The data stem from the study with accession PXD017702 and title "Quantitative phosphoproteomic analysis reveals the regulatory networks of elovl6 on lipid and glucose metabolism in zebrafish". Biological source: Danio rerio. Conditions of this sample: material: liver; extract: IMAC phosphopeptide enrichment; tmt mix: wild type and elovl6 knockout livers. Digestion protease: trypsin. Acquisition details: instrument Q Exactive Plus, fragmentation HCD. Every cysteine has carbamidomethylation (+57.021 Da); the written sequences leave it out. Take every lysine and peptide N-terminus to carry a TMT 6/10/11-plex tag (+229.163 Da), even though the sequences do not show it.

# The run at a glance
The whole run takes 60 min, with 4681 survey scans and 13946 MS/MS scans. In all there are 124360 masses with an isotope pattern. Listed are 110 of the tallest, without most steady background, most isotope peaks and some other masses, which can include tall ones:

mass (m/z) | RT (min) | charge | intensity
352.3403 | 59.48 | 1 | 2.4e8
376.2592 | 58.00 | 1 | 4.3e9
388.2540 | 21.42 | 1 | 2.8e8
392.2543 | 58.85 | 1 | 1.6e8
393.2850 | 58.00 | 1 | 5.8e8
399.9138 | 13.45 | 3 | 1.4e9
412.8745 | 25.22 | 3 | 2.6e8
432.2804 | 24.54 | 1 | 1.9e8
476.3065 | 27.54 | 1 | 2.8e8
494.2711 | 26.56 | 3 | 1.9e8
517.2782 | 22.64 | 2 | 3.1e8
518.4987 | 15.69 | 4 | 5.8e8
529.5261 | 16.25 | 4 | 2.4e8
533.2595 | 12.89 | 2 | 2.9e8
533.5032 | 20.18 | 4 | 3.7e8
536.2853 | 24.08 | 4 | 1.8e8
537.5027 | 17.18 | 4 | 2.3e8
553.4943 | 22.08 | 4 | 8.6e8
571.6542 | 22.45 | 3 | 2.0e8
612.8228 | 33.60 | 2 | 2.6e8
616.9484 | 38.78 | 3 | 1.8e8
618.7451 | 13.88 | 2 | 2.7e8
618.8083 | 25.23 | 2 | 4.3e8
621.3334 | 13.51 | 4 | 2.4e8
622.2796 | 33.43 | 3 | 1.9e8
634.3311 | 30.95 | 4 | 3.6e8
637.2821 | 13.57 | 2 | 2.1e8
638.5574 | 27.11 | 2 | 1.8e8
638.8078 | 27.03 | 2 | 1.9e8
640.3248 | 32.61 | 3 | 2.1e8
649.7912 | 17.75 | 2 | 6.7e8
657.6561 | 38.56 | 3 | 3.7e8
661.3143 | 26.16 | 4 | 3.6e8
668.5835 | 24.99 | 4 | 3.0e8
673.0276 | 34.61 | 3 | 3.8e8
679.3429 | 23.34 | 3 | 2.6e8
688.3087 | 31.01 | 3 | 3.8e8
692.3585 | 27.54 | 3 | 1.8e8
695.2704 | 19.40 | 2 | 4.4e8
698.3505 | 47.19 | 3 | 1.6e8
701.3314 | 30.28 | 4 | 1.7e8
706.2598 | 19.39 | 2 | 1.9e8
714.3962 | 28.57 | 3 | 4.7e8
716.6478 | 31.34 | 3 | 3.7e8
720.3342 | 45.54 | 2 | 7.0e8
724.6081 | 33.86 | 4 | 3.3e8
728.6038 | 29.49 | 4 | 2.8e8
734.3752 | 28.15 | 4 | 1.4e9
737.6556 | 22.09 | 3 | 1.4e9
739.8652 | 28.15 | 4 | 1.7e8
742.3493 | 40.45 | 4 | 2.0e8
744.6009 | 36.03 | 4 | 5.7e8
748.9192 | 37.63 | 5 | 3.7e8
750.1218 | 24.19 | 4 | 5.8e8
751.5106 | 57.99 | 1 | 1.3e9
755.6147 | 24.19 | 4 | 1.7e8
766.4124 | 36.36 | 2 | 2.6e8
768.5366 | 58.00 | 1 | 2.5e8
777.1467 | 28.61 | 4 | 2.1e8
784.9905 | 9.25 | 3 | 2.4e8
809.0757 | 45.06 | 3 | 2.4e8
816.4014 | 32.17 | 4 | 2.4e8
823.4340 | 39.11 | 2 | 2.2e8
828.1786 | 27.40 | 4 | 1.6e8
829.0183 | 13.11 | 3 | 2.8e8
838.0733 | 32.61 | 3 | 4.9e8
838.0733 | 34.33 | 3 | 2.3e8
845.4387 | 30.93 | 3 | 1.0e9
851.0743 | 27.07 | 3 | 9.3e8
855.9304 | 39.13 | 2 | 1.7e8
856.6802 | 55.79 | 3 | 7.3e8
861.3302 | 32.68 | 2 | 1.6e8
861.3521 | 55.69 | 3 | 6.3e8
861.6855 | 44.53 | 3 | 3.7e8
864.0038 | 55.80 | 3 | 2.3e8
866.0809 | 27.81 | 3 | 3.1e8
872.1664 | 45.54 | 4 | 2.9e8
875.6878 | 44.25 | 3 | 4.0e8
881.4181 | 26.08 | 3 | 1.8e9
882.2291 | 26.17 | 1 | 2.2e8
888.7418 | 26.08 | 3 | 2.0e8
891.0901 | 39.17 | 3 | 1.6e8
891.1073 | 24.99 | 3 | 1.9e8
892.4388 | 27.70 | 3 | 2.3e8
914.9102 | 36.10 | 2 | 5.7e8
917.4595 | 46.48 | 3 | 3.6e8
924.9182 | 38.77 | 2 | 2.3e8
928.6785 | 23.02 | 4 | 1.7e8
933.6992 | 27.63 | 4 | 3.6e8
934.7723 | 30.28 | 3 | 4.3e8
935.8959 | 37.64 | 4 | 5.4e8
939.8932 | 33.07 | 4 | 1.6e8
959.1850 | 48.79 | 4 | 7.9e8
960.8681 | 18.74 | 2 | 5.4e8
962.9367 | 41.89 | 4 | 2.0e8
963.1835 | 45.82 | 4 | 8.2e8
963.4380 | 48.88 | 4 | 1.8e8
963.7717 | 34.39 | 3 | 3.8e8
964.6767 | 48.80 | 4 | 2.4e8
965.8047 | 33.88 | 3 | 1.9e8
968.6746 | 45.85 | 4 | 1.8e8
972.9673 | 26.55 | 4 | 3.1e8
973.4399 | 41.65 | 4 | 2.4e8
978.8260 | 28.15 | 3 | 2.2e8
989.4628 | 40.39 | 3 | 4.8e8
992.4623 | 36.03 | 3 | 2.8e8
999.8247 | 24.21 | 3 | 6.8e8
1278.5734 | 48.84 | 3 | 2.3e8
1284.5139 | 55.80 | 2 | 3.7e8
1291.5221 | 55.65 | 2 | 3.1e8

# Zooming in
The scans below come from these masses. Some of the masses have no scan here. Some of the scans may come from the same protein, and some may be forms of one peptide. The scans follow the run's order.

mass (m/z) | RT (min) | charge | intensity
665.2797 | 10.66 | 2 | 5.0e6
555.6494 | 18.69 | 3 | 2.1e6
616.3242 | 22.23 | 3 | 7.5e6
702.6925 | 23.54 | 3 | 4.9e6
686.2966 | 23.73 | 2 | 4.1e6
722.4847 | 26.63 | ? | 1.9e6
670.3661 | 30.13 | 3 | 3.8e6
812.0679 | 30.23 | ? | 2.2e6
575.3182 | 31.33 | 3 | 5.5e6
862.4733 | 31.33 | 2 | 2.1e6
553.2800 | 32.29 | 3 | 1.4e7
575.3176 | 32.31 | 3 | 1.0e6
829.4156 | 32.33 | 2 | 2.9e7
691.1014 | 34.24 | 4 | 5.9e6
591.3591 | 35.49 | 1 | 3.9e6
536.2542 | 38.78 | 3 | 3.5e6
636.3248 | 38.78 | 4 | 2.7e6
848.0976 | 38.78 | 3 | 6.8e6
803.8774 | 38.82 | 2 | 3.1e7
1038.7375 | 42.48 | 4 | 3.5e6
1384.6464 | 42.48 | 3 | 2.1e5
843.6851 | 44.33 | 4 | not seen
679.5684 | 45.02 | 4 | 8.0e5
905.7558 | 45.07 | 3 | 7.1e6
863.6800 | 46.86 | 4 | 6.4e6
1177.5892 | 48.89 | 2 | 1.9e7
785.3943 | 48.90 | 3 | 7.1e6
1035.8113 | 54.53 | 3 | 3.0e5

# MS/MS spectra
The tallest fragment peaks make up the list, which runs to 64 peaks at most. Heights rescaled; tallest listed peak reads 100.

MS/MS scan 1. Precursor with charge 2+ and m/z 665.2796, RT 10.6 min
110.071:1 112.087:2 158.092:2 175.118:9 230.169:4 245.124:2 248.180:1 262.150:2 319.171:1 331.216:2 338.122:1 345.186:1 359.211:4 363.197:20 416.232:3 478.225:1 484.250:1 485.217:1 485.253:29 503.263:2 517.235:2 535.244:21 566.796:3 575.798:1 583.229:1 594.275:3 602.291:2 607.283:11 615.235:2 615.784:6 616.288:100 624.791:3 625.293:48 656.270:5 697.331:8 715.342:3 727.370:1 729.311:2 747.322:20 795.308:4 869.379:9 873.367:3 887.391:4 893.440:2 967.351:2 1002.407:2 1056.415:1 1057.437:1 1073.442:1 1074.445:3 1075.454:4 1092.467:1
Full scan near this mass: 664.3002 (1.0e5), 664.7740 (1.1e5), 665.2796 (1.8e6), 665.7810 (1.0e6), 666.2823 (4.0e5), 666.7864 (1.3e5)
Interpretation: EGS[+79.9663]PDGDTSR - secure, 99%
Source protein: Bridge-like lipid transfer protein family member 3B isoform X1 (bltp3b, A0A8M3B8Z1)
Labelled peaks:
112.087 → imm. R-NH3
158.092 → y1-NH3+
175.118 → y1+
230.169 → cleaved tag
245.124 → y2-NH3+
262.150 → y2+
331.216 → a1+
345.186 → y3-H2O+
359.211 → b1+
363.197 → y3+
416.232 → b2+
478.225 → y4+
485.253 → b3-H3PO4+
517.235 → y5-H2O+
535.244 → y5+
583.229 → b3+
616.288 → parent-H3PO4++
656.270 → parent-H2O++
697.331 → b5-H3PO4+
729.311 → y7-H2O+
747.322 → y7+
795.308 → b5+
869.379 → b7-H3PO4+
873.367 → y9-H3PO4+
967.351 → b7+

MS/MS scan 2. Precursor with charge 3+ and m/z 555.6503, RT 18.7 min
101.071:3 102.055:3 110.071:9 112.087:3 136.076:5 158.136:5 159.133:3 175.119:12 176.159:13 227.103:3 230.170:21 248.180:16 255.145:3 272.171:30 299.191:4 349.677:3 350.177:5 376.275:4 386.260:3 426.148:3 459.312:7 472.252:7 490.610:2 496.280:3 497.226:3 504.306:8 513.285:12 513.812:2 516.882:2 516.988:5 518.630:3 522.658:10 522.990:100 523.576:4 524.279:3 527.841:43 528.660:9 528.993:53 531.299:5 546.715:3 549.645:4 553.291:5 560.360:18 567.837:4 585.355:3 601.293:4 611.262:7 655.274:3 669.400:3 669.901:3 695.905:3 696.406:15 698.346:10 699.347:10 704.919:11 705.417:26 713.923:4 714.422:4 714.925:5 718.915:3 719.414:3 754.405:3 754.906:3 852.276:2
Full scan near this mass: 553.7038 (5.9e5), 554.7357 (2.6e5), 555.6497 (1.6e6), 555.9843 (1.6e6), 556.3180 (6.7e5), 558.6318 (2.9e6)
Interpretation: S[+79.9663]VDHKPSK - secure, 99%
Source protein: Starch-binding domain-containing protein 1 (stbd1, A0A8M1PYN9)
Labelled peaks:
110.071 → imm. H
230.170 → cleaved tag
272.171 → y3-NH3++
376.275 → y1+
459.312 → y4++
504.306 → b5-H3PO4++
513.285 → b3-H3PO4+
522.990 → parent-H3PO4+++
527.841 → y5++
549.645 → parent-H2O+++
553.291 → b5++
560.360 → y3+
585.355 → y6++
611.262 → b3+

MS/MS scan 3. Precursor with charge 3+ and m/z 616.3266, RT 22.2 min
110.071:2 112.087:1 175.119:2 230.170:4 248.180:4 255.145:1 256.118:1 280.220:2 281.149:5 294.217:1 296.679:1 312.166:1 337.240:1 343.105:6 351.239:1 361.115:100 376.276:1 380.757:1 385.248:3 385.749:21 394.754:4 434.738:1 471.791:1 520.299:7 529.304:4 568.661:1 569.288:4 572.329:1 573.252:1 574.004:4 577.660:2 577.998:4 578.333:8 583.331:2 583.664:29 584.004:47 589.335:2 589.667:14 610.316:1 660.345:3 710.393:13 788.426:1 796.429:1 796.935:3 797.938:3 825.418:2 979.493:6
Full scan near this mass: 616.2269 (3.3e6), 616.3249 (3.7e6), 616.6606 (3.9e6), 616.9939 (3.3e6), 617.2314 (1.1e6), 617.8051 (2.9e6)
Interpretation: KNS[+79.9663]PGN[+0.9840]GPGGLGPR - uncertain, 45%
Source protein: non-specific serine/threonine protein kinase (tnikb, A0A8M2BA19), if the peptide is right
Labelled peaks:
112.087 → imm. R-NH3
175.119 → y1+
230.170 → cleaved tag
255.145 → y2-NH3+
294.217 → b1++
312.166 → y3-NH3+
351.239 → b2++
385.749 → b3-H3PO4++
434.738 → b3++
520.299 → b6-H3PO4++
569.288 → b6++
583.664 → parent-H3PO4+++
584.004 → parent-H3PO4+++ M+1
610.316 → parent-H2O+++
710.393 → y8+
825.418 → y9+
979.493 → y11+

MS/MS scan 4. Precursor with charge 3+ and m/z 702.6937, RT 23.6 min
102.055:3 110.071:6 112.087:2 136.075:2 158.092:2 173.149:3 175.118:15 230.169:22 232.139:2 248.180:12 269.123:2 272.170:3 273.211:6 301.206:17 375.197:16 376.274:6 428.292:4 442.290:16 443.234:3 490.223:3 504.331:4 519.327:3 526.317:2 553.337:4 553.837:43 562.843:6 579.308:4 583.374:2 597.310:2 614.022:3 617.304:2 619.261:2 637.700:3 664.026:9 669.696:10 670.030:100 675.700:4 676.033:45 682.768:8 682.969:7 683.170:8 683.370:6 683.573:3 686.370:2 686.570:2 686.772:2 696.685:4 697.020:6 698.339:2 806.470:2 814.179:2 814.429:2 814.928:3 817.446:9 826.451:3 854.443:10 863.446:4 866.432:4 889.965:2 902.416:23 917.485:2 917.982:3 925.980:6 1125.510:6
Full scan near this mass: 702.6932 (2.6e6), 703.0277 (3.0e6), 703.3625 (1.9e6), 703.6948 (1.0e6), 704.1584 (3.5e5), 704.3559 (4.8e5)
Interpretation: APQKPGS[+79.9663]PSVEDAER - secure, 99%
Source protein: DmX-like protein 1 isoform X1 (dmxl1, A0AC58G8K9)
Labelled peaks:
102.055 → imm. E
112.087 → imm. R-NH3
158.092 → y1-NH3+
175.118 → y1+
230.169 → cleaved tag
273.211 → a1+
301.206 → b1+
375.197 → y3+
442.290 → b4++
490.223 → y4+
519.327 → b6++
526.317 → b3+
553.837 → b7-H3PO4++
583.374 → PQK internal
619.261 → y5+
670.030 → parent-H3PO4+++
696.685 → parent-H2O+++
697.020 → parent-NH3+++
817.446 → b12-H3PO4++
854.443 → y14-H3PO4++
866.432 → b12++
902.416 → y8+
917.485 → b14-H3PO4++
917.982 → b14-H3PO4++ M+1
1125.510 → y11-H3PO4+

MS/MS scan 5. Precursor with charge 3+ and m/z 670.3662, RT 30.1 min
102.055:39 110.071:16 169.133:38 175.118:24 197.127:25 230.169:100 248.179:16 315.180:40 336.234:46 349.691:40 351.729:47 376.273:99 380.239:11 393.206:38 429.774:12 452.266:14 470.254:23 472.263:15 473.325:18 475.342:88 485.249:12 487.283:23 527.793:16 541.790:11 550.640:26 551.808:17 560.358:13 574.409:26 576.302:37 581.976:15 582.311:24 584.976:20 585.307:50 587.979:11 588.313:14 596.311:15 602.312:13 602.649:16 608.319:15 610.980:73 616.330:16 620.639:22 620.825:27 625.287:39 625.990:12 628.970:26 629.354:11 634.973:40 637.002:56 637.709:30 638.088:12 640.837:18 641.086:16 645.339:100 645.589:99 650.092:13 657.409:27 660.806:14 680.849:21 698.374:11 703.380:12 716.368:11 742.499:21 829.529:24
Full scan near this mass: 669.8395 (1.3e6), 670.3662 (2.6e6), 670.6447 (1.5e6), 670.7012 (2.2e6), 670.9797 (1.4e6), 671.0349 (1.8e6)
Interpretation: RQDS[+79.9663]SPSLSAPVVK - favoured, 80%; else RQDSS[+79.9663]PSLSAPVVK - outside chance, 20%
Source protein: Uncharacterized protein LOC321250 isoform 1 (wu:fj98c11, A0AB13A8P0)
Labelled peaks, assuming the first:
230.169 → cleaved tag
315.180 → b3++
336.234 → y4++
349.691 → b4-H3PO4++
376.273 → y1+
393.206 → b5-H3PO4++
475.342 → y2+
485.249 → b7-H3PO4++
541.790 → b8-H3PO4++
574.409 → y3+
585.307 → b9-H3PO4++
620.825 → b10-H3PO4++
625.287 → b9-H2O++
629.354 → b3+
637.709 → parent-H3PO4+++
660.806 → b10-H2O++
698.374 → b4-H3PO4+
742.499 → y5+
829.529 → y6+

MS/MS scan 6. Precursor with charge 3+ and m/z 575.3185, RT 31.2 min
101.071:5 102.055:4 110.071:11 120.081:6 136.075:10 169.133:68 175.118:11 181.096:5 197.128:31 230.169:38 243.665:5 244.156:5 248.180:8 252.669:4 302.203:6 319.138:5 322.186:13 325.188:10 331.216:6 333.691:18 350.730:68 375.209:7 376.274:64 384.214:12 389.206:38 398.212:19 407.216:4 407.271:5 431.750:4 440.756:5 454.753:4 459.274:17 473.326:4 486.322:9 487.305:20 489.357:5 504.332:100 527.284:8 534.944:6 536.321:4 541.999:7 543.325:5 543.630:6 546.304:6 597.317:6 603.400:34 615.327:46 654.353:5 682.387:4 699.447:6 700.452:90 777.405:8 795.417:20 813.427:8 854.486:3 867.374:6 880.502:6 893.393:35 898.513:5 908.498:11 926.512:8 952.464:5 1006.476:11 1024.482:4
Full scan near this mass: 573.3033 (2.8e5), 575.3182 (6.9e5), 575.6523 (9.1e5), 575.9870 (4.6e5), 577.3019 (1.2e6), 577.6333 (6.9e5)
Interpretation: TQSS[+79.9663]PTLPVQK - secure, 98%
Source protein: Uncharacterized protein LOC321250 isoform 1 (wu:fj98c11, A0AB13A8P0)
Labelled peaks:
101.071 → imm. Q
169.133 → PV-CO internal
197.128 → PV internal
230.169 → cleaved tag
244.156 → y2-NH3++
252.669 → y2++
302.203 → y3++
325.188 → PVQ internal
331.216 → b1+
350.730 → y4++
376.274 → y1+
407.271 → y5++
459.274 → b2+
486.322 → y2-H2O+
487.305 → y2-NH3+
504.332 → y2+
546.304 → b3+
603.400 → y3+
615.327 → b4-H3PO4+
700.452 → y4+
813.427 → b6-H3PO4+
893.393 → b6-H2O+
926.512 → b7-H3PO4+
1006.476 → b7-H2O+
1024.482 → b7+

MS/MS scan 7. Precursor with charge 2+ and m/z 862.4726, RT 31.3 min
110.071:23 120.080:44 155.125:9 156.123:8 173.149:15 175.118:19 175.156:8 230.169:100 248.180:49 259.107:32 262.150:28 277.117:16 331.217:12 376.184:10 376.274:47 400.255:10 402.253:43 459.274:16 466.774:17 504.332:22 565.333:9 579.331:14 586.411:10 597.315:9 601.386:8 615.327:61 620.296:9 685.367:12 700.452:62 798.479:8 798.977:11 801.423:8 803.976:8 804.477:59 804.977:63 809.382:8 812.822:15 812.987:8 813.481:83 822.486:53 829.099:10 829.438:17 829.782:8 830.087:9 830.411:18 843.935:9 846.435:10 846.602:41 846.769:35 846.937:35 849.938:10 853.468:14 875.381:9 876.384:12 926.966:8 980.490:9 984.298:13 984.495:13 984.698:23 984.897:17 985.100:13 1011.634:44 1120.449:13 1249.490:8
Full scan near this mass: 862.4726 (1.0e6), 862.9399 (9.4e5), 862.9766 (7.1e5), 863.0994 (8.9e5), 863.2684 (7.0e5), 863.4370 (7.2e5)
Same neutral mass as scan 6, in a different charge state and at about the same time. Recurring here: scan 6's b1+, b2+, y1+, y2+ and y4+.
Interpretation: TQSS[+79.9663]PTLPVQK - favoured, 80%; else TQS[+79.9663]SPTLPVQK - outside chance, 20%
Source protein: Uncharacterized protein LOC321250 isoform 1 (wu:fj98c11, A0AB13A8P0)
Labelled peaks, assuming the first:
230.169 → cleaved tag
331.217 → b1+
376.274 → y1+
459.274 → b2+
504.332 → y2+
615.327 → b4-H3PO4+
700.452 → y4+
813.481 → parent-H3PO4++
853.468 → parent-H2O++
1011.634 → y7+

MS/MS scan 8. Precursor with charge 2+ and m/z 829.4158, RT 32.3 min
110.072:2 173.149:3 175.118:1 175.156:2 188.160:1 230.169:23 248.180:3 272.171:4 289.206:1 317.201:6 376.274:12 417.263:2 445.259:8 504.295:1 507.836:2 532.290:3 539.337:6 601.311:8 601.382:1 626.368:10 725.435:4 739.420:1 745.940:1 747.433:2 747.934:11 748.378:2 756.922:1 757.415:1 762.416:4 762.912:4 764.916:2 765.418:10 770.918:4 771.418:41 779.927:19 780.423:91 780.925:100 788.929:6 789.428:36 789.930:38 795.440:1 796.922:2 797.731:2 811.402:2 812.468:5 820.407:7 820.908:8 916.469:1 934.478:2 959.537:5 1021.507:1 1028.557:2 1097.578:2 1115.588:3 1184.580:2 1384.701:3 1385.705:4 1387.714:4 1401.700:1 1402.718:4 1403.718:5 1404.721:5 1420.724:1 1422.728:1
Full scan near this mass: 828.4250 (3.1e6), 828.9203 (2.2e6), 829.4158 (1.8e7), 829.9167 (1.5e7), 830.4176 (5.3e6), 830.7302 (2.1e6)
Interpretation: SQSS[+79.9663]FSVSYK - secure, 98%
Source protein: Bridge-like lipid transfer protein family member 3B isoform X1 (bltp3b, A0A8M3B8Z1)
Labelled peaks:
230.169 → cleaved tag
289.206 → a1+
317.201 → b1+
376.274 → y1+
417.263 → a2+
445.259 → b2+
504.295 → a3+
532.290 → b3+
539.337 → y2+
601.311 → b4-H3PO4+
626.368 → y3+
725.435 → y4+
748.378 → b5-H3PO4+
780.423 → parent-H3PO4++
780.925 → parent-H3PO4++ M+1
795.440 → y5-NH3+
812.468 → y5+
820.407 → parent-H2O++
820.908 → parent-H2O++ M+1
934.478 → b7-H3PO4+
959.537 → y6+
1021.507 → b8-H3PO4+
1028.557 → y7-H3PO4+
1115.588 → y8-H3PO4+
1184.580 → b9-H3PO4+

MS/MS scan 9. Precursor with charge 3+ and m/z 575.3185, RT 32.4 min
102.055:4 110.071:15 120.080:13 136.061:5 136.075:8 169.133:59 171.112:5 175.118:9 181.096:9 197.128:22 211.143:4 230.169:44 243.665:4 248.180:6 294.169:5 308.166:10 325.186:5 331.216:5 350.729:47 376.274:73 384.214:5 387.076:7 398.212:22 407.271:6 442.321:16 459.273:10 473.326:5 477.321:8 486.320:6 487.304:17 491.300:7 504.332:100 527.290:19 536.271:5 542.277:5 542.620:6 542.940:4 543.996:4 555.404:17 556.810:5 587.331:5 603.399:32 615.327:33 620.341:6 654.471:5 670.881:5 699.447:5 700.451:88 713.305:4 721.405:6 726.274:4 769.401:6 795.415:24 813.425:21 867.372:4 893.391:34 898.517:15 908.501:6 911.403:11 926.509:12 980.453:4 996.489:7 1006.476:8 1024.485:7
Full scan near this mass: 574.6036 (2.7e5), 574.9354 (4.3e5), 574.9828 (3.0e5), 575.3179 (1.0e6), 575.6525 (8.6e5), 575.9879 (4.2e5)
The same precursor as scan 6. Shared peaks include scan 6's b2+, b7+, y1+, y2+, y3+, y4+, y4++ and y5++.
Interpretation: TQSS[+79.9663]PTLPVQK - uncertain, 50%; else TQS[+79.9663]SPTLPVQK - uncertain, 45%
Source protein: Uncharacterized protein LOC321250 isoform 1 (wu:fj98c11, A0AB13A8P0)
Labelled peaks, assuming the first:
169.133 → PV-CO internal
197.128 → PV internal
211.143 → LP internal
230.169 → cleaved tag
325.186 → PVQ internal
331.216 → b1+
350.729 → y4++
376.274 → y1+
407.271 → y5++
459.273 → b2+
486.320 → y2-H2O+
487.304 → y2-NH3+
504.332 → y2+
603.399 → y3+
615.327 → b4-H3PO4+
700.451 → y4+
713.305 → b4+
813.425 → b6-H3PO4+
893.391 → b6-H2O+
911.403 → b6+
926.509 → b7-H3PO4+
996.489 → a7+
1006.476 → b7-H2O+
1024.485 → b7+

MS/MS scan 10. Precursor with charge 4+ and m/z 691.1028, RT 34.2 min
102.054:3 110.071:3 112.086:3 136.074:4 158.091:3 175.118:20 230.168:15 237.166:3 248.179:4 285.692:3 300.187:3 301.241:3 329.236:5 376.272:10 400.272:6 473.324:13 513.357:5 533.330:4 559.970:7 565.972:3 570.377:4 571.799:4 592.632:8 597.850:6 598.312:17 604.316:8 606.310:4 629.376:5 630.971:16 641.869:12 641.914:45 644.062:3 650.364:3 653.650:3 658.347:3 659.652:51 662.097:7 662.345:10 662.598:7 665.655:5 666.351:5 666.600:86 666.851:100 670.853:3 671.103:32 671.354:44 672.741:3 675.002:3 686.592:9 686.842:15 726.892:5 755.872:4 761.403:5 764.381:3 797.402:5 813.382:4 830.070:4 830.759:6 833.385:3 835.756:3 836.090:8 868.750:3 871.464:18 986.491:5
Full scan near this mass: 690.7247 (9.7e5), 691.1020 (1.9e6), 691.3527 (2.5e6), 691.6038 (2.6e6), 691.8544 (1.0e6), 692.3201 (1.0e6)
Interpretation: VALENDDRS[+79.9663]EEEKYTAVVR - secure, 99%
Source protein: Ataxin-2 isoform X1 (atxn2, A0A8M3B2P4)
Labelled peaks:
102.054 → imm. E
112.086 → imm. R-NH3
136.074 → imm. Y
158.091 → y1-NH3+
175.118 → y1+
230.168 → cleaved tag
301.241 → a1+
329.236 → b1+
400.272 → b2+
513.357 → b3+
533.330 → y7++
571.799 → b8++
592.632 → y12+++
597.850 → y8++
606.310 → b9-H3PO4++
630.971 → y13+++
650.364 → EKY internal
666.600 → parent-H3PO4++++
666.851 → parent-H3PO4++++ M+1
686.592 → parent-H2O++++
686.842 → parent-NH3++++
726.892 → y10++
761.403 → y11-H3PO4++
830.070 → b17+++
871.464 → b6+
986.491 → b7+

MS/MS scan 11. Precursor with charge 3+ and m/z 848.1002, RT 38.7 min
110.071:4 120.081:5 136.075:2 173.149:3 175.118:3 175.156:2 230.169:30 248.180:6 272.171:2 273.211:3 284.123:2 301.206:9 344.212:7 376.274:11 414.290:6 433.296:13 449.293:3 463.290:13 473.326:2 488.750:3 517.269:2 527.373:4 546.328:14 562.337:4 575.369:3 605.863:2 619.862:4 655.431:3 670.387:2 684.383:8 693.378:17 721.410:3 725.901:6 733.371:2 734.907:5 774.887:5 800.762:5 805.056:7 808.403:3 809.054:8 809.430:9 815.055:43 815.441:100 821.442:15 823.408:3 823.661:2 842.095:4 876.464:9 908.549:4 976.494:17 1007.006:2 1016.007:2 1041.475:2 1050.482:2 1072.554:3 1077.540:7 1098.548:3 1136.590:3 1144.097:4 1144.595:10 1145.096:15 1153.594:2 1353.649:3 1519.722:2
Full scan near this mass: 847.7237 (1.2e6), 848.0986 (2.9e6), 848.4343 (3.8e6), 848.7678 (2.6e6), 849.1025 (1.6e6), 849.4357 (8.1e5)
Interpretation: AIIQNRPS[+79.9663]FETPADMEGK - secure, 99%
Source protein: Sorbin and SH3 domain-containing protein 1 isoform X1 (sorbs1, A0AB32T8J5)
Labelled peaks:
120.081 → imm. F
230.169 → cleaved tag
273.211 → a1+
284.123 → PAD internal
301.206 → b1+
376.274 → y1+
414.290 → b2+
433.296 → y2+
463.290 → b6++
488.750 → y7++
527.373 → b3+
546.328 → b8-H3PO4++
562.337 → y3+
619.862 → b9-H3PO4++
655.431 → b4+
684.383 → b10-H3PO4++
693.378 → y4+
733.371 → b10++
734.907 → b11-H3PO4++
774.887 → b11-H2O++
808.403 → y5+
815.441 → parent-H3PO4+++
823.408 → b12-H2O++
842.095 → parent-H2O+++
876.464 → b14-H3PO4++
908.549 → b6-NH3+
976.494 → y7+
1016.007 → y16-H3PO4++
1072.554 → y17-H3PO4++
1077.540 → y8+
1353.649 → y10+
1519.722 → y12-H3PO4+

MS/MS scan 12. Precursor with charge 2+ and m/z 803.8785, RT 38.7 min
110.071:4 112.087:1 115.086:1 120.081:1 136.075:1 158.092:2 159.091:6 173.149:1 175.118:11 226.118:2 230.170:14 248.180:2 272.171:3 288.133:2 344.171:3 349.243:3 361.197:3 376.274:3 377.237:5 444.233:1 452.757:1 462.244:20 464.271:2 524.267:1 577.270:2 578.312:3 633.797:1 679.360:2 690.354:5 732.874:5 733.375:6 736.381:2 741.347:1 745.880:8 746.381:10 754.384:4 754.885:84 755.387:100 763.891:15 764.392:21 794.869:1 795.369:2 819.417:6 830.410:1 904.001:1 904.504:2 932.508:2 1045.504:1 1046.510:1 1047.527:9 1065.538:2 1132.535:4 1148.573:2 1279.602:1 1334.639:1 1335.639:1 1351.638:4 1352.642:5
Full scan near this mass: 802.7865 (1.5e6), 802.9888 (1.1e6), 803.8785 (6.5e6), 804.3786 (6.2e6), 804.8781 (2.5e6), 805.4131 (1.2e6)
Interpretation: FSNTGT[+79.9663]LDTWR - secure, 99%
Source protein: Desmocollin 2-like protein (dsc2l, F1QSQ0)
Labelled peaks:
112.087 → imm. R-NH3
120.081 → imm. F
158.092 → y1-NH3+
159.091 → imm. W
175.118 → y1+
230.170 → cleaved tag
288.133 → TW internal
344.171 → y2-NH3+
349.243 → a1+
361.197 → y2+
377.237 → b1+
444.233 → y3-H2O+
462.244 → y3+
464.271 → b2+
577.270 → y4+
578.312 → b3+
679.360 → b4+
690.354 → y5+
736.381 → b5+
754.885 → parent-H3PO4++
755.387 → parent-H3PO4++ M+1
794.869 → parent-H2O++
795.369 → parent-H2O++ M+1
819.417 → b6-H3PO4+
830.410 → y7-H3PO4+
932.508 → b7-H3PO4+
1045.504 → y9-H3PO4+
1046.510 → y9-H3PO4+ M+1
1047.527 → b8-H3PO4+
1132.535 → y10-H3PO4+
1148.573 → b9-H3PO4+

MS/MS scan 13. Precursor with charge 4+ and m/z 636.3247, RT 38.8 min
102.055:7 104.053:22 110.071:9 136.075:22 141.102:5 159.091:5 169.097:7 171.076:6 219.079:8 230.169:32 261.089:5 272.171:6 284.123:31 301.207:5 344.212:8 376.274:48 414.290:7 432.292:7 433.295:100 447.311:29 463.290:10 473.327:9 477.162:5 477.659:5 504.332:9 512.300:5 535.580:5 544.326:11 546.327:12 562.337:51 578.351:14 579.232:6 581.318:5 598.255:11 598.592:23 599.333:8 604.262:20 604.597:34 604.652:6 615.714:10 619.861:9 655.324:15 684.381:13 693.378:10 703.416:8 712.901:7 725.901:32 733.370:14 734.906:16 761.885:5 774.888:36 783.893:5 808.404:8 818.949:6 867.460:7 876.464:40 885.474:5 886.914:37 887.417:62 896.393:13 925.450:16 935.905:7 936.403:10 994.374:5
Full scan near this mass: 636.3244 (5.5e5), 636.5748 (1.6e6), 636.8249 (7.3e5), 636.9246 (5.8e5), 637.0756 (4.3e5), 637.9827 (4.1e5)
The same neutral mass as scan 11, at another charge and at about the same time. Recurring here: scan 11's b2+, b6++, b10++, y1+, y2+, y3+, y4+ and y5+.
Interpretation: AIIQNRPS[+79.9663]FETPADMEGK - secure, 99%
Source protein: Sorbin and SH3 domain-containing protein 1 isoform X1 (sorbs1, A0AB32T8J5)
Labelled peaks:
102.055 → imm. E
104.053 → imm. M
141.102 → PA-CO internal
169.097 → PA internal
230.169 → cleaved tag
261.089 → ME internal
284.123 → PAD internal
301.207 → b1+
376.274 → y1+
414.290 → b2+
433.295 → y2+
463.290 → b6++
544.326 → y3-H2O+
546.327 → b8-H3PO4++
562.337 → y3+
619.861 → b9-H3PO4++
684.381 → b10-H3PO4++
693.378 → y4+
733.370 → b10++
734.906 → b11-H3PO4++
774.888 → b11-H2O++
783.893 → b11++
808.404 → y5+
818.949 → b13-H3PO4++
876.464 → b14-H3PO4++
925.450 → b14++
935.905 → y14-NH3++
936.403 → y14-NH3++ M+1

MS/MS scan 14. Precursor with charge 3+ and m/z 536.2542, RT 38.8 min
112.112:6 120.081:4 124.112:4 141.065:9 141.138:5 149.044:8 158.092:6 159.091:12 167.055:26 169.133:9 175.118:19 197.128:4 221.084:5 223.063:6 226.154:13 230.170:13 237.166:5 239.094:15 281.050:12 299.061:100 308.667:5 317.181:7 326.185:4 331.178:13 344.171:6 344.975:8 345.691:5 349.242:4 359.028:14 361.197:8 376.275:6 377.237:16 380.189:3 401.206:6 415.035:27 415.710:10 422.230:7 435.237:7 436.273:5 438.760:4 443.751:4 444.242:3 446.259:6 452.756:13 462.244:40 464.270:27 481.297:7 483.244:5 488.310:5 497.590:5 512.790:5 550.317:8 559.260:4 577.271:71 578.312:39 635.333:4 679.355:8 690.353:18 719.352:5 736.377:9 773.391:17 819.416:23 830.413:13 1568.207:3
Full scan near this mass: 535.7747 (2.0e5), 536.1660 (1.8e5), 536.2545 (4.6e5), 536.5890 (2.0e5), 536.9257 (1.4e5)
Same neutral mass as scan 12, in a different charge state and at about the same time. Recurring here: that scan's b3+, b4+, b5+, y1+, y2+, y3+, y4+ and y5+.
Interpretation: FSNTGT[+79.9663]LDTWR - secure, 99%
Source protein: Desmocollin 2-like protein (dsc2l, F1QSQ0)
Labelled peaks:
120.081 → imm. F
158.092 → y1-NH3+
159.091 → imm. W
175.118 → y1+
230.170 → cleaved tag
344.171 → y2-NH3+
349.242 → a1+
361.197 → y2+
377.237 → b1+
415.710 → y7-H3PO4++
436.273 → a2+
446.259 → b2-H2O+
462.244 → y3+
464.270 → b2+
550.317 → a3+
559.260 → y4-H2O+
577.271 → y4+
578.312 → b3+
679.355 → b4+
690.353 → y5+
719.352 → b5-NH3+
736.377 → b5+
773.391 → y6-H3PO4+
819.416 → b6-H3PO4+
830.413 → y7-H3PO4+

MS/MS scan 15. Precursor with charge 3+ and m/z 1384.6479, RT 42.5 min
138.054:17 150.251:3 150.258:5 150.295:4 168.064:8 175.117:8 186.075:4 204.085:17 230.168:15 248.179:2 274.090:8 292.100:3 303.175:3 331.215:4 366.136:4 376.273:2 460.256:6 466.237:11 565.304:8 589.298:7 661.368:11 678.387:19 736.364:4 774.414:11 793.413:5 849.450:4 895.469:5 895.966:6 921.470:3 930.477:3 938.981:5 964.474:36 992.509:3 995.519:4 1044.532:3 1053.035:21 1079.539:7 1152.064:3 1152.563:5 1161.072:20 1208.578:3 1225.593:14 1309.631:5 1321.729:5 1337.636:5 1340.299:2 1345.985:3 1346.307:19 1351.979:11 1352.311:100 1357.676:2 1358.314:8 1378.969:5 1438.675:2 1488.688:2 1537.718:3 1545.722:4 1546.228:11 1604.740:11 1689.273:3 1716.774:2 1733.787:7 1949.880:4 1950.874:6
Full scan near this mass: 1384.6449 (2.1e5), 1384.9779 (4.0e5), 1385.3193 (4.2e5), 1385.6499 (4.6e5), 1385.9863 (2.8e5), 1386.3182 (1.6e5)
Interpretation: TEEFLDKPEGGQSLDTDEPS[+79.9663]ETESAQDIVYQR - secure, 99%
Source protein: Starch-binding domain-containing protein 1 (stbd1, A0A8M1PYN9)
Labelled peaks:
175.117 → y1+
230.168 → cleaved tag
303.175 → y2+
331.215 → b1+
460.256 → b2+
466.237 → y3+
565.304 → y4+
589.298 → b3+
661.368 → b7++
678.387 → y5+
736.364 → b4+
774.414 → b9++
793.413 → y6+
849.450 → b5+
895.469 → b12++
895.966 → b12++ M+1
921.470 → y7+
938.981 → b13++
964.474 → b6+
992.509 → y8+
995.519 → b14++
1053.035 → b15++
1079.539 → y9+
1152.064 → b17-H2O++
1152.563 → b17-NH3++
1161.072 → b17++
1208.578 → y10+
1225.593 → b18++
1309.631 → y11+
1321.729 → b7+
1351.979 → parent-H3PO4+++
1378.969 → parent-NH3+++
1438.675 → y12+
1545.722 → y26-H3PO4++
1546.228 → y26-H3PO4++ M+1
1604.740 → y14-H3PO4+
1733.787 → y15-H3PO4+

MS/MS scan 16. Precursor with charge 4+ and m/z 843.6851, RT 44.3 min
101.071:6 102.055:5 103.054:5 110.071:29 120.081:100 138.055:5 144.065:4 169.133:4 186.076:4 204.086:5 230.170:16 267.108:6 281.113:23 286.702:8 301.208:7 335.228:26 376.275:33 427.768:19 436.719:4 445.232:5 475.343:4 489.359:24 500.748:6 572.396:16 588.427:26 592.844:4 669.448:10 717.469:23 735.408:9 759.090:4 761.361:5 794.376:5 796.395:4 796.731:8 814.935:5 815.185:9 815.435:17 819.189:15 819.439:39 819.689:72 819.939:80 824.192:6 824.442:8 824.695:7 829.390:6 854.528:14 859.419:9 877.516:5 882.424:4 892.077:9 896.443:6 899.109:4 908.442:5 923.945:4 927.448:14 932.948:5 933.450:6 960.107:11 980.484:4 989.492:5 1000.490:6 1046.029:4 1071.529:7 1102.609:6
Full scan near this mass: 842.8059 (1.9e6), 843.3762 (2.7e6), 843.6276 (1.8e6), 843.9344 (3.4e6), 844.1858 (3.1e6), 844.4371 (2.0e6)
Interpretation: TSQAQSGQAPS[+79.9663]HELETIITTQHEVLK - outside chance, 35%; else TSQAQS[+79.9663]GQAPSHELETIITTQHEVLK - outside chance, 30%; else TS[+79.9663]QAQSGQAPSHELETIITTQHEVLK - outside chance, 15%
Source protein: Protein ERGIC-53 precursor (lman1, A0AB13A3S9)
Labelled peaks, assuming the first:
101.071 → imm. Q
102.055 → imm. E
110.071 → imm. H
230.170 → cleaved tag
376.275 → y1+
427.768 → y5++
489.359 → y2+
588.427 → y3+
592.844 → y8++
717.469 → y4+
819.189 → parent-H3PO4++++
819.439 → parent-H3PO4++++ M+1
819.689 → parent-H3PO4++++ M+2
819.939 → parent-H3PO4++++ M+3
854.528 → y5+
877.516 → y13++
1000.490 → b8-NH3+
1071.529 → b9-NH3+

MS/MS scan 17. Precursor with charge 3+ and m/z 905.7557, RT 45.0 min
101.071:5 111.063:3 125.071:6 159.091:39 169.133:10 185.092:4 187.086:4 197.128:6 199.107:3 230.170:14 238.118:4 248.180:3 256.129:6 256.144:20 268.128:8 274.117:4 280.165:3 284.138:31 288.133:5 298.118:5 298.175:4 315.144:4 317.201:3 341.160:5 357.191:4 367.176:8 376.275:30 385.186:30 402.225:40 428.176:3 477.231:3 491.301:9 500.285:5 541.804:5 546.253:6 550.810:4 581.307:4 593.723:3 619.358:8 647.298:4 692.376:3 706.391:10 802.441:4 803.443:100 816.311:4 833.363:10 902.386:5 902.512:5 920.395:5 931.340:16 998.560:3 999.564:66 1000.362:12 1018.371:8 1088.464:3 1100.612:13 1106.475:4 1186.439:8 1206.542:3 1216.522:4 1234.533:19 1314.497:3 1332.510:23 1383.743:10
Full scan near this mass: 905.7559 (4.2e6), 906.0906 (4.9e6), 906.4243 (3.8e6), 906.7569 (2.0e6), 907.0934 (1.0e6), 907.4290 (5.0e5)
Interpretation: SCS[+79.9663]TADSWQPWTPVPSQDK - probable, 90%; else SCST[+79.9663]ADSWQPWTPVPSQDK - outside chance, 10%
Source protein: Uncharacterized protein isoform X1 (plekha2, A0AC58G5P4)
Labelled peaks, assuming the first:
101.071 → imm. Q
159.091 → imm. W
169.133 → PV-CO internal
185.092 → PS internal
197.128 → PV internal
199.107 → TP internal
230.170 → cleaved tag
256.144 → PW-CO internal
274.117 → SW internal
280.165 → TPV-H2O internal
284.138 → PW internal
288.133 → WT internal
298.175 → TPV internal
315.144 → WQ internal
317.201 → b1+
367.176 → PWT-H2O internal
376.275 → y1+
385.186 → PWT internal
402.225 → y5++
428.176 → PSQD internal
477.231 → b2+
491.301 → y2+
500.285 → y7++
541.804 → y8-H2O++
546.253 → b3-H3PO4+
550.810 → y8++
581.307 → PWTPV internal
619.358 → y3+
647.298 → b4-H3PO4+
692.376 → y10++
706.391 → y4+
803.443 → y5+
816.311 → b5+
833.363 → b6-H3PO4+
902.512 → y6+
920.395 → b7-H3PO4+
931.340 → b6+
999.564 → y7+
1000.362 → b7-H2O+
1018.371 → b7+
1100.612 → y8+
1106.475 → b8-H3PO4+
1186.439 → b8-H2O+
1234.533 → b9-H3PO4+
1314.497 → b9-H2O+
1332.510 → b9+
1383.743 → y10+

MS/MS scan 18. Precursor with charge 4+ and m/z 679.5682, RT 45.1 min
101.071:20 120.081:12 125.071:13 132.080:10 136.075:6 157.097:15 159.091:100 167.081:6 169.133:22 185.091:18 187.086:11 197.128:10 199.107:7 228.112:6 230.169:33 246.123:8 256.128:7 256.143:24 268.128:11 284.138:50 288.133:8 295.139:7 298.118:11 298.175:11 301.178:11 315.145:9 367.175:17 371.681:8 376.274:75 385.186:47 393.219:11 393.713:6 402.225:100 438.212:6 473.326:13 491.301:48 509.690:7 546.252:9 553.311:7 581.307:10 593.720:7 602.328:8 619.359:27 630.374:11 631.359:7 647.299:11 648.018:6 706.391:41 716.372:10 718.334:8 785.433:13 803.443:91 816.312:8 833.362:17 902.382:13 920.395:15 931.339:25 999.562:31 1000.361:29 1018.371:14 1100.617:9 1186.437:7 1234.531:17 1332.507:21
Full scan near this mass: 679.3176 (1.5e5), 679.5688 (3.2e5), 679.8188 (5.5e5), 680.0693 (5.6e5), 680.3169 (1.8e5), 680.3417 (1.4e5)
The same neutral mass as scan 17, at another charge and at about the same time. Shared peaks include that scan's y1+, y2+, y3+, y4+, y5+, y5++, y7+ and y8+.
Interpretation: SCS[+79.9663]TADSWQPWTPVPSQDK - favoured, 65%; else S[+79.9663]CSTADSWQPWTPVPSQDK - outside chance, 30%; else SCST[+79.9663]ADSWQPWTPVPSQDK - outside chance, 5%
Source protein: Uncharacterized protein isoform X1 (plekha2, A0AC58G5P4)
Labelled peaks, assuming the first:
101.071 → imm. Q
157.097 → PS-CO internal
159.091 → imm. W
167.081 → PS-H2O internal
169.133 → PV-CO internal
185.091 → PS internal
197.128 → PV internal
199.107 → TP internal
230.169 → cleaved tag
256.143 → PW-CO internal
284.138 → PW internal
288.133 → WT internal
298.175 → TPV internal
301.178 → y3-H2O++
315.145 → WQ internal
367.175 → PWT-H2O internal
376.274 → y1+
385.186 → PWT internal
393.219 → y5-H2O++
393.713 → y5-NH3++
402.225 → y5++
491.301 → y2+
546.252 → b3-H3PO4+
581.307 → PWTPV internal
602.328 → y3-NH3+
619.359 → y3+
647.299 → b4-H3PO4+
706.391 → y4+
718.334 → b5-H3PO4+
785.433 → y5-H2O+
803.443 → y5+
816.312 → b5+
833.362 → b6-H3PO4+
920.395 → b7-H3PO4+
931.339 → b6+
999.562 → y7+
1000.361 → b7-H2O+
1018.371 → b7+
1100.617 → y8+
1186.437 → b8-H2O+
1234.531 → b9-H3PO4+
1332.507 → b9+

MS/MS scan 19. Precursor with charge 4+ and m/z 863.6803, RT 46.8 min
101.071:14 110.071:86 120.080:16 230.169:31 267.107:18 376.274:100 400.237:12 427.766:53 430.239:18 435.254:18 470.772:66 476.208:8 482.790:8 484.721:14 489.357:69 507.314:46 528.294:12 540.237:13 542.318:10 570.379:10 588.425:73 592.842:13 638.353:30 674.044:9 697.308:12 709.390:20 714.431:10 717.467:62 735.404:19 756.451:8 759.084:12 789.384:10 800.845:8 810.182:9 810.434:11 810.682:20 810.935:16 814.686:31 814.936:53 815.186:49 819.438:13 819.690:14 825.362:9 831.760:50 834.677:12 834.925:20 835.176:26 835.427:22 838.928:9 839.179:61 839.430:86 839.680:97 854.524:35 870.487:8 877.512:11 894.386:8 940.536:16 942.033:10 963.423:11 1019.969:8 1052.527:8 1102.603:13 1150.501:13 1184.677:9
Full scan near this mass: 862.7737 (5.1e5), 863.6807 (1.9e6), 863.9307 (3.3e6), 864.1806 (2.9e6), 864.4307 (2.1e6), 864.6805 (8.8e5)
Interpretation: TS[+79.9663]QAQS[+79.9663]GQAPSHELETIITTQHEVLK - favoured, 80%; else T[+79.9663]SQAQS[+79.9663]GQAPSHELETIITTQHEVLK - outside chance, 20%
Source protein: Protein ERGIC-53 precursor (lman1, A0AB13A3S9)
Labelled peaks, assuming the first:
101.071 → imm. Q
110.071 → imm. H
230.169 → cleaved tag
267.107 → HE internal
376.274 → y1+
400.237 → b2-H3PO4+
427.766 → y5++
482.790 → y6-H2O++
489.357 → y2+
528.294 → b3-H3PO4+
542.318 → y7++
588.425 → y3+
592.842 → y8++
674.044 → y15+++
697.308 → b4+
717.467 → y4+
735.404 → y17+++
756.451 → y11++
759.084 → y18+++
800.845 → b13-H3PO4++
825.362 → b5+
839.179 → parent-H3PO4++++
839.430 → parent-H3PO4++++ M+1
839.680 → parent-H3PO4++++ M+2
854.524 → y5+
877.512 → y13++
894.386 → b6-H3PO4+
942.033 → y14++
1102.603 → y17++
1150.501 → b9-H3PO4+
1184.677 → y8+

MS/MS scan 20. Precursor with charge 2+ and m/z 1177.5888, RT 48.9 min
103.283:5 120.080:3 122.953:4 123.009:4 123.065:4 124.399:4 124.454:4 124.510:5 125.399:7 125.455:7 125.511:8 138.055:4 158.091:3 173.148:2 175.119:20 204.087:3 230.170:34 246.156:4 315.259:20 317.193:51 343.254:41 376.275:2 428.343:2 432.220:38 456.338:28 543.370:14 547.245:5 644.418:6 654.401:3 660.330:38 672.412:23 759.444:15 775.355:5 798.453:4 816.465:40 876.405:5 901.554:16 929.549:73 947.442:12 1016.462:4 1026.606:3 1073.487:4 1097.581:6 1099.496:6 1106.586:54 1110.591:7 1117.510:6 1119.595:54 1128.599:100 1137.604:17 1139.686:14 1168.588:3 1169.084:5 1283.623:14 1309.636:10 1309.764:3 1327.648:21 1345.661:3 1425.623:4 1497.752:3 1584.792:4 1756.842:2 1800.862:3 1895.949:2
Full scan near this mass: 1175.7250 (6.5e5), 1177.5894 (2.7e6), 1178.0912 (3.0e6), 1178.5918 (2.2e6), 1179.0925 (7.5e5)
Interpretation: ILSESGLPITS[+79.9663]ATDLDDAAR - probable, 95%
Source protein: Succinate--CoA ligase [GDP-forming] subunit beta, mitochondrial (suclg2, F1R7X5)
Labelled peaks:
158.091 → y1-NH3+
175.119 → y1+
230.170 → cleaved tag
246.156 → y2+
315.259 → a1+
317.193 → y3+
343.254 → b1+
428.343 → a2+
432.220 → y4+
456.338 → b2+
543.370 → b3+
547.245 → y5+
644.418 → a4+
654.401 → b4-H2O+
660.330 → y6+
672.412 → b4+
759.444 → b5+
775.355 → y7+
798.453 → b6-H2O+
816.465 → b6+
876.405 → y8+
901.554 → a7+
929.549 → b7+
947.442 → y9+
1016.462 → y10-H3PO4+
1026.606 → b8+
1117.510 → y11-H3PO4+
1128.599 → parent-H3PO4++
1139.686 → b9+
1168.588 → parent-H2O++
1169.084 → parent-NH3++
1309.764 → b11-H3PO4+
1327.648 → y13-H3PO4+
1425.623 → y13+
1497.752 → y15-H3PO4+
1584.792 → y16-H3PO4+
1800.862 → y18-H3PO4+

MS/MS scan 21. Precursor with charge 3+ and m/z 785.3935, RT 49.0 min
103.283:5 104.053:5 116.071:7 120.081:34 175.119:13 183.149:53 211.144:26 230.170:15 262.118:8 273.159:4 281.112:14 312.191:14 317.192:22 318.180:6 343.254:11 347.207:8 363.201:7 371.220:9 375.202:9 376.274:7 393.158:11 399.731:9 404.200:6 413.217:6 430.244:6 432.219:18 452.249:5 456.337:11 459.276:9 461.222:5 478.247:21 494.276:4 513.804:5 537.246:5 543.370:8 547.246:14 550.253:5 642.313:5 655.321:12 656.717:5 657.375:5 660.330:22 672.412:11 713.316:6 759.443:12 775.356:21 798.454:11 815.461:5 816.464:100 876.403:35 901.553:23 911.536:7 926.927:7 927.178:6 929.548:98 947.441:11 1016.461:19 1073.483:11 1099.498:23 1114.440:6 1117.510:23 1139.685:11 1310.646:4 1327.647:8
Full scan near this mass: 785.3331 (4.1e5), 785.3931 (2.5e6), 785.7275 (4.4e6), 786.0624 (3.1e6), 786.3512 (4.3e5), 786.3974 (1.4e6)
The same neutral mass as scan 20, at another charge and at about the same time. Shared peaks include that scan's y1+, y3+, y4+, y5+, y6+, y7+, y8+ and y9+.
Interpretation: ILSESGLPITS[+79.9663]ATDLDDAAR - secure, 98%
Source protein: Succinate--CoA ligase [GDP-forming] subunit beta, mitochondrial (suclg2, F1R7X5)
Labelled peaks:
175.119 → y1+
183.149 → LP-CO internal
211.144 → LP internal
230.170 → cleaved tag
312.191 → PIT internal
317.192 → y3+
343.254 → b1+
432.219 → y4+
456.337 → b2+
543.370 → b3+
547.246 → y5+
642.313 → y6-H2O+
660.330 → y6+
672.412 → b4+
713.316 → y13++
759.443 → b5+
775.356 → y7+
798.454 → b6-H2O+
816.464 → b6+
876.403 → y8+
901.553 → a7+
911.536 → b7-H2O+
929.548 → b7+
947.441 → y9+
1016.461 → y10-H3PO4+
1114.440 → y10+
1117.510 → y11-H3PO4+
1139.685 → b9+
1327.647 → y13-H3PO4+

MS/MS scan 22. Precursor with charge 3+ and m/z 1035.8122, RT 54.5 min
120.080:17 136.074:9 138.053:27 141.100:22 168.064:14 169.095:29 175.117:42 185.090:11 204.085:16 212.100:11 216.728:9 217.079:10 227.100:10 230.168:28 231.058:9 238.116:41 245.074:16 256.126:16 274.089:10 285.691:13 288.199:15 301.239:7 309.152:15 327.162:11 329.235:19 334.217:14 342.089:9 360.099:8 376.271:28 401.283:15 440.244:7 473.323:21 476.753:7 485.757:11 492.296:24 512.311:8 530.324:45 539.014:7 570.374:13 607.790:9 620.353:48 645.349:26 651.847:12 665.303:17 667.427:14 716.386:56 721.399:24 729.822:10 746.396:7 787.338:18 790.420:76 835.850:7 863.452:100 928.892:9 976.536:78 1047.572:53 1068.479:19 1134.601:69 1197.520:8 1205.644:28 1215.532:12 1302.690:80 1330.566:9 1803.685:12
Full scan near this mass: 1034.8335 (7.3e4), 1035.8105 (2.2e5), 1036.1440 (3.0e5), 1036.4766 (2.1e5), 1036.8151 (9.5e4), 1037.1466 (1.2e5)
Interpretation: VYQTS[+79.9663]PTEDDEDNPASALFADELLR - secure, 98%
Source protein: non-specific serine/threonine protein kinase (tnikb, A0A8M2BA19)
Labelled peaks:
120.080 → imm. F
136.074 → imm. Y
141.100 → PA-CO internal
169.095 → PA internal
175.117 → y1+
212.100 → NP internal
217.079 → ED-CO internal
230.168 → cleaved tag
231.058 → DD internal
238.116 → PAS-H2O internal
245.074 → ED internal
256.126 → PAS internal
288.199 → y2+
301.239 → a1+
327.162 → PASA internal
329.235 → b1+
342.089 → EDD-H2O internal
360.099 → EDD internal
401.283 → y3+
440.244 → PASAL internal
492.296 → b2+
512.311 → y4-H2O+
530.324 → y4+
620.353 → b3+
645.349 → y5+
651.847 → y12++
716.386 → y6+
721.399 → b4+
790.420 → b5-H3PO4+
863.452 → y7+
976.536 → y8+
1047.572 → y9+
1068.479 → b7-H2O+
1134.601 → y10+
1197.520 → b8-H2O+
1205.644 → y11+
1215.532 → b8+
1302.690 → y12+
1330.566 → b9+
1803.685 → b13+

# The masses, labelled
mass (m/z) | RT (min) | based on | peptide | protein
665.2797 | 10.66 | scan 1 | EGS[+79.9663]PDGDTSR | bltp3b
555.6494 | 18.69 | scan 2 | S[+79.9663]VDHKPSK | stbd1
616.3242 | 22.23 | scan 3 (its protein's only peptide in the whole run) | KNS[+79.9663]PGN[+0.9840]GPGGLGPR (only a guess) | tnikb, if the peptide is right (rests on one peptide)
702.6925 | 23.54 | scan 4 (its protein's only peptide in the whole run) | APQKPGS[+79.9663]PSVEDAER | dmxl1 (rests on one peptide)
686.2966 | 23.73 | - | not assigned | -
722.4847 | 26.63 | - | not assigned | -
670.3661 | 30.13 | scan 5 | RQDS[+79.9663]SPSLSAPVVK (site uncertain) | wu:fj98c11
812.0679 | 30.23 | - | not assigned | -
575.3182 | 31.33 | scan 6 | TQSS[+79.9663]PTLPVQK | wu:fj98c11
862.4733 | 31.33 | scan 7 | TQSS[+79.9663]PTLPVQK (site uncertain) | wu:fj98c11
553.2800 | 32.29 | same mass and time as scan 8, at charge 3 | SQSS[+79.9663]FSVSYK | bltp3b
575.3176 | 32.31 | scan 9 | TQSS[+79.9663]PTLPVQK (site uncertain) | wu:fj98c11
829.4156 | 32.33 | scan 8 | SQSS[+79.9663]FSVSYK | bltp3b
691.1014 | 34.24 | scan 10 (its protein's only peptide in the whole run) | VALENDDRS[+79.9663]EEEKYTAVVR | atxn2 (rests on one peptide)
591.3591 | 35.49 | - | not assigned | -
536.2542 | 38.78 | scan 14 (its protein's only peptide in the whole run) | FSNTGT[+79.9663]LDTWR | dsc2l (rests on one peptide)
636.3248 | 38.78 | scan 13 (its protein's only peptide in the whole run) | AIIQNRPS[+79.9663]FETPADMEGK | sorbs1 (rests on one peptide)
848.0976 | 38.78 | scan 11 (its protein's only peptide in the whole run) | AIIQNRPS[+79.9663]FETPADMEGK | sorbs1 (rests on one peptide)
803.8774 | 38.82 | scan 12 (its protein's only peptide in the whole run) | FSNTGT[+79.9663]LDTWR | dsc2l (rests on one peptide)
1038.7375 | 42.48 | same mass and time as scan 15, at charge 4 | TEEFLDKPEGGQSLDTDEPS[+79.9663]ETESAQDIVYQR | stbd1
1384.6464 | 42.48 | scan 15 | TEEFLDKPEGGQSLDTDEPS[+79.9663]ETESAQDIVYQR | stbd1
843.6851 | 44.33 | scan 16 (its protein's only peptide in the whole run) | TSQAQSGQAPS[+79.9663]HELETIITTQHEVLK (site uncertain) | lman1 (rests on one peptide)
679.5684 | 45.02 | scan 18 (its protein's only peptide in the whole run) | SCS[+79.9663]TADSWQPWTPVPSQDK (site uncertain) | plekha2 (rests on one peptide)
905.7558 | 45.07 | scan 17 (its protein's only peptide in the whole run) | SCS[+79.9663]TADSWQPWTPVPSQDK (site uncertain) | plekha2 (rests on one peptide)
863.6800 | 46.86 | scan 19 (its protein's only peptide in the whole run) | TS[+79.9663]QAQS[+79.9663]GQAPSHELETIITTQHEVLK (site uncertain) | lman1 (rests on one peptide)
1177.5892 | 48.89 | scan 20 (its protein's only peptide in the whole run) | ILSESGLPITS[+79.9663]ATDLDDAAR | suclg2 (rests on one peptide)
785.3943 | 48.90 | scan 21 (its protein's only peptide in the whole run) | ILSESGLPITS[+79.9663]ATDLDDAAR | suclg2 (rests on one peptide)
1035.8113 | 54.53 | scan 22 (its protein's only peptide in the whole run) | VYQTS[+79.9663]PTEDDEDNPASALFADELLR | tnikb (rests on one peptide)

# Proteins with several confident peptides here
- Scans 1 and 8: 2 peptides of Bridge-like lipid transfer protein family member 3B isoform X1 (bltp3b, A0A8M3B8Z1). These scans cover residues 967-976 and 1055-1064 of its 1429 residues.
- Scans 2 and 15: 2 peptides of Starch-binding domain-containing protein 1 (stbd1, A0A8M1PYN9). These scans cover residues 203-234 and 247-254 of its 533 residues.
- Scans 5, 6, 7 and 9: 2 peptides of Uncharacterized protein LOC321250 isoform 1 (wu:fj98c11, A0AB13A8P0). These scans cover residues 780-790 and 920-933 of its 998 residues.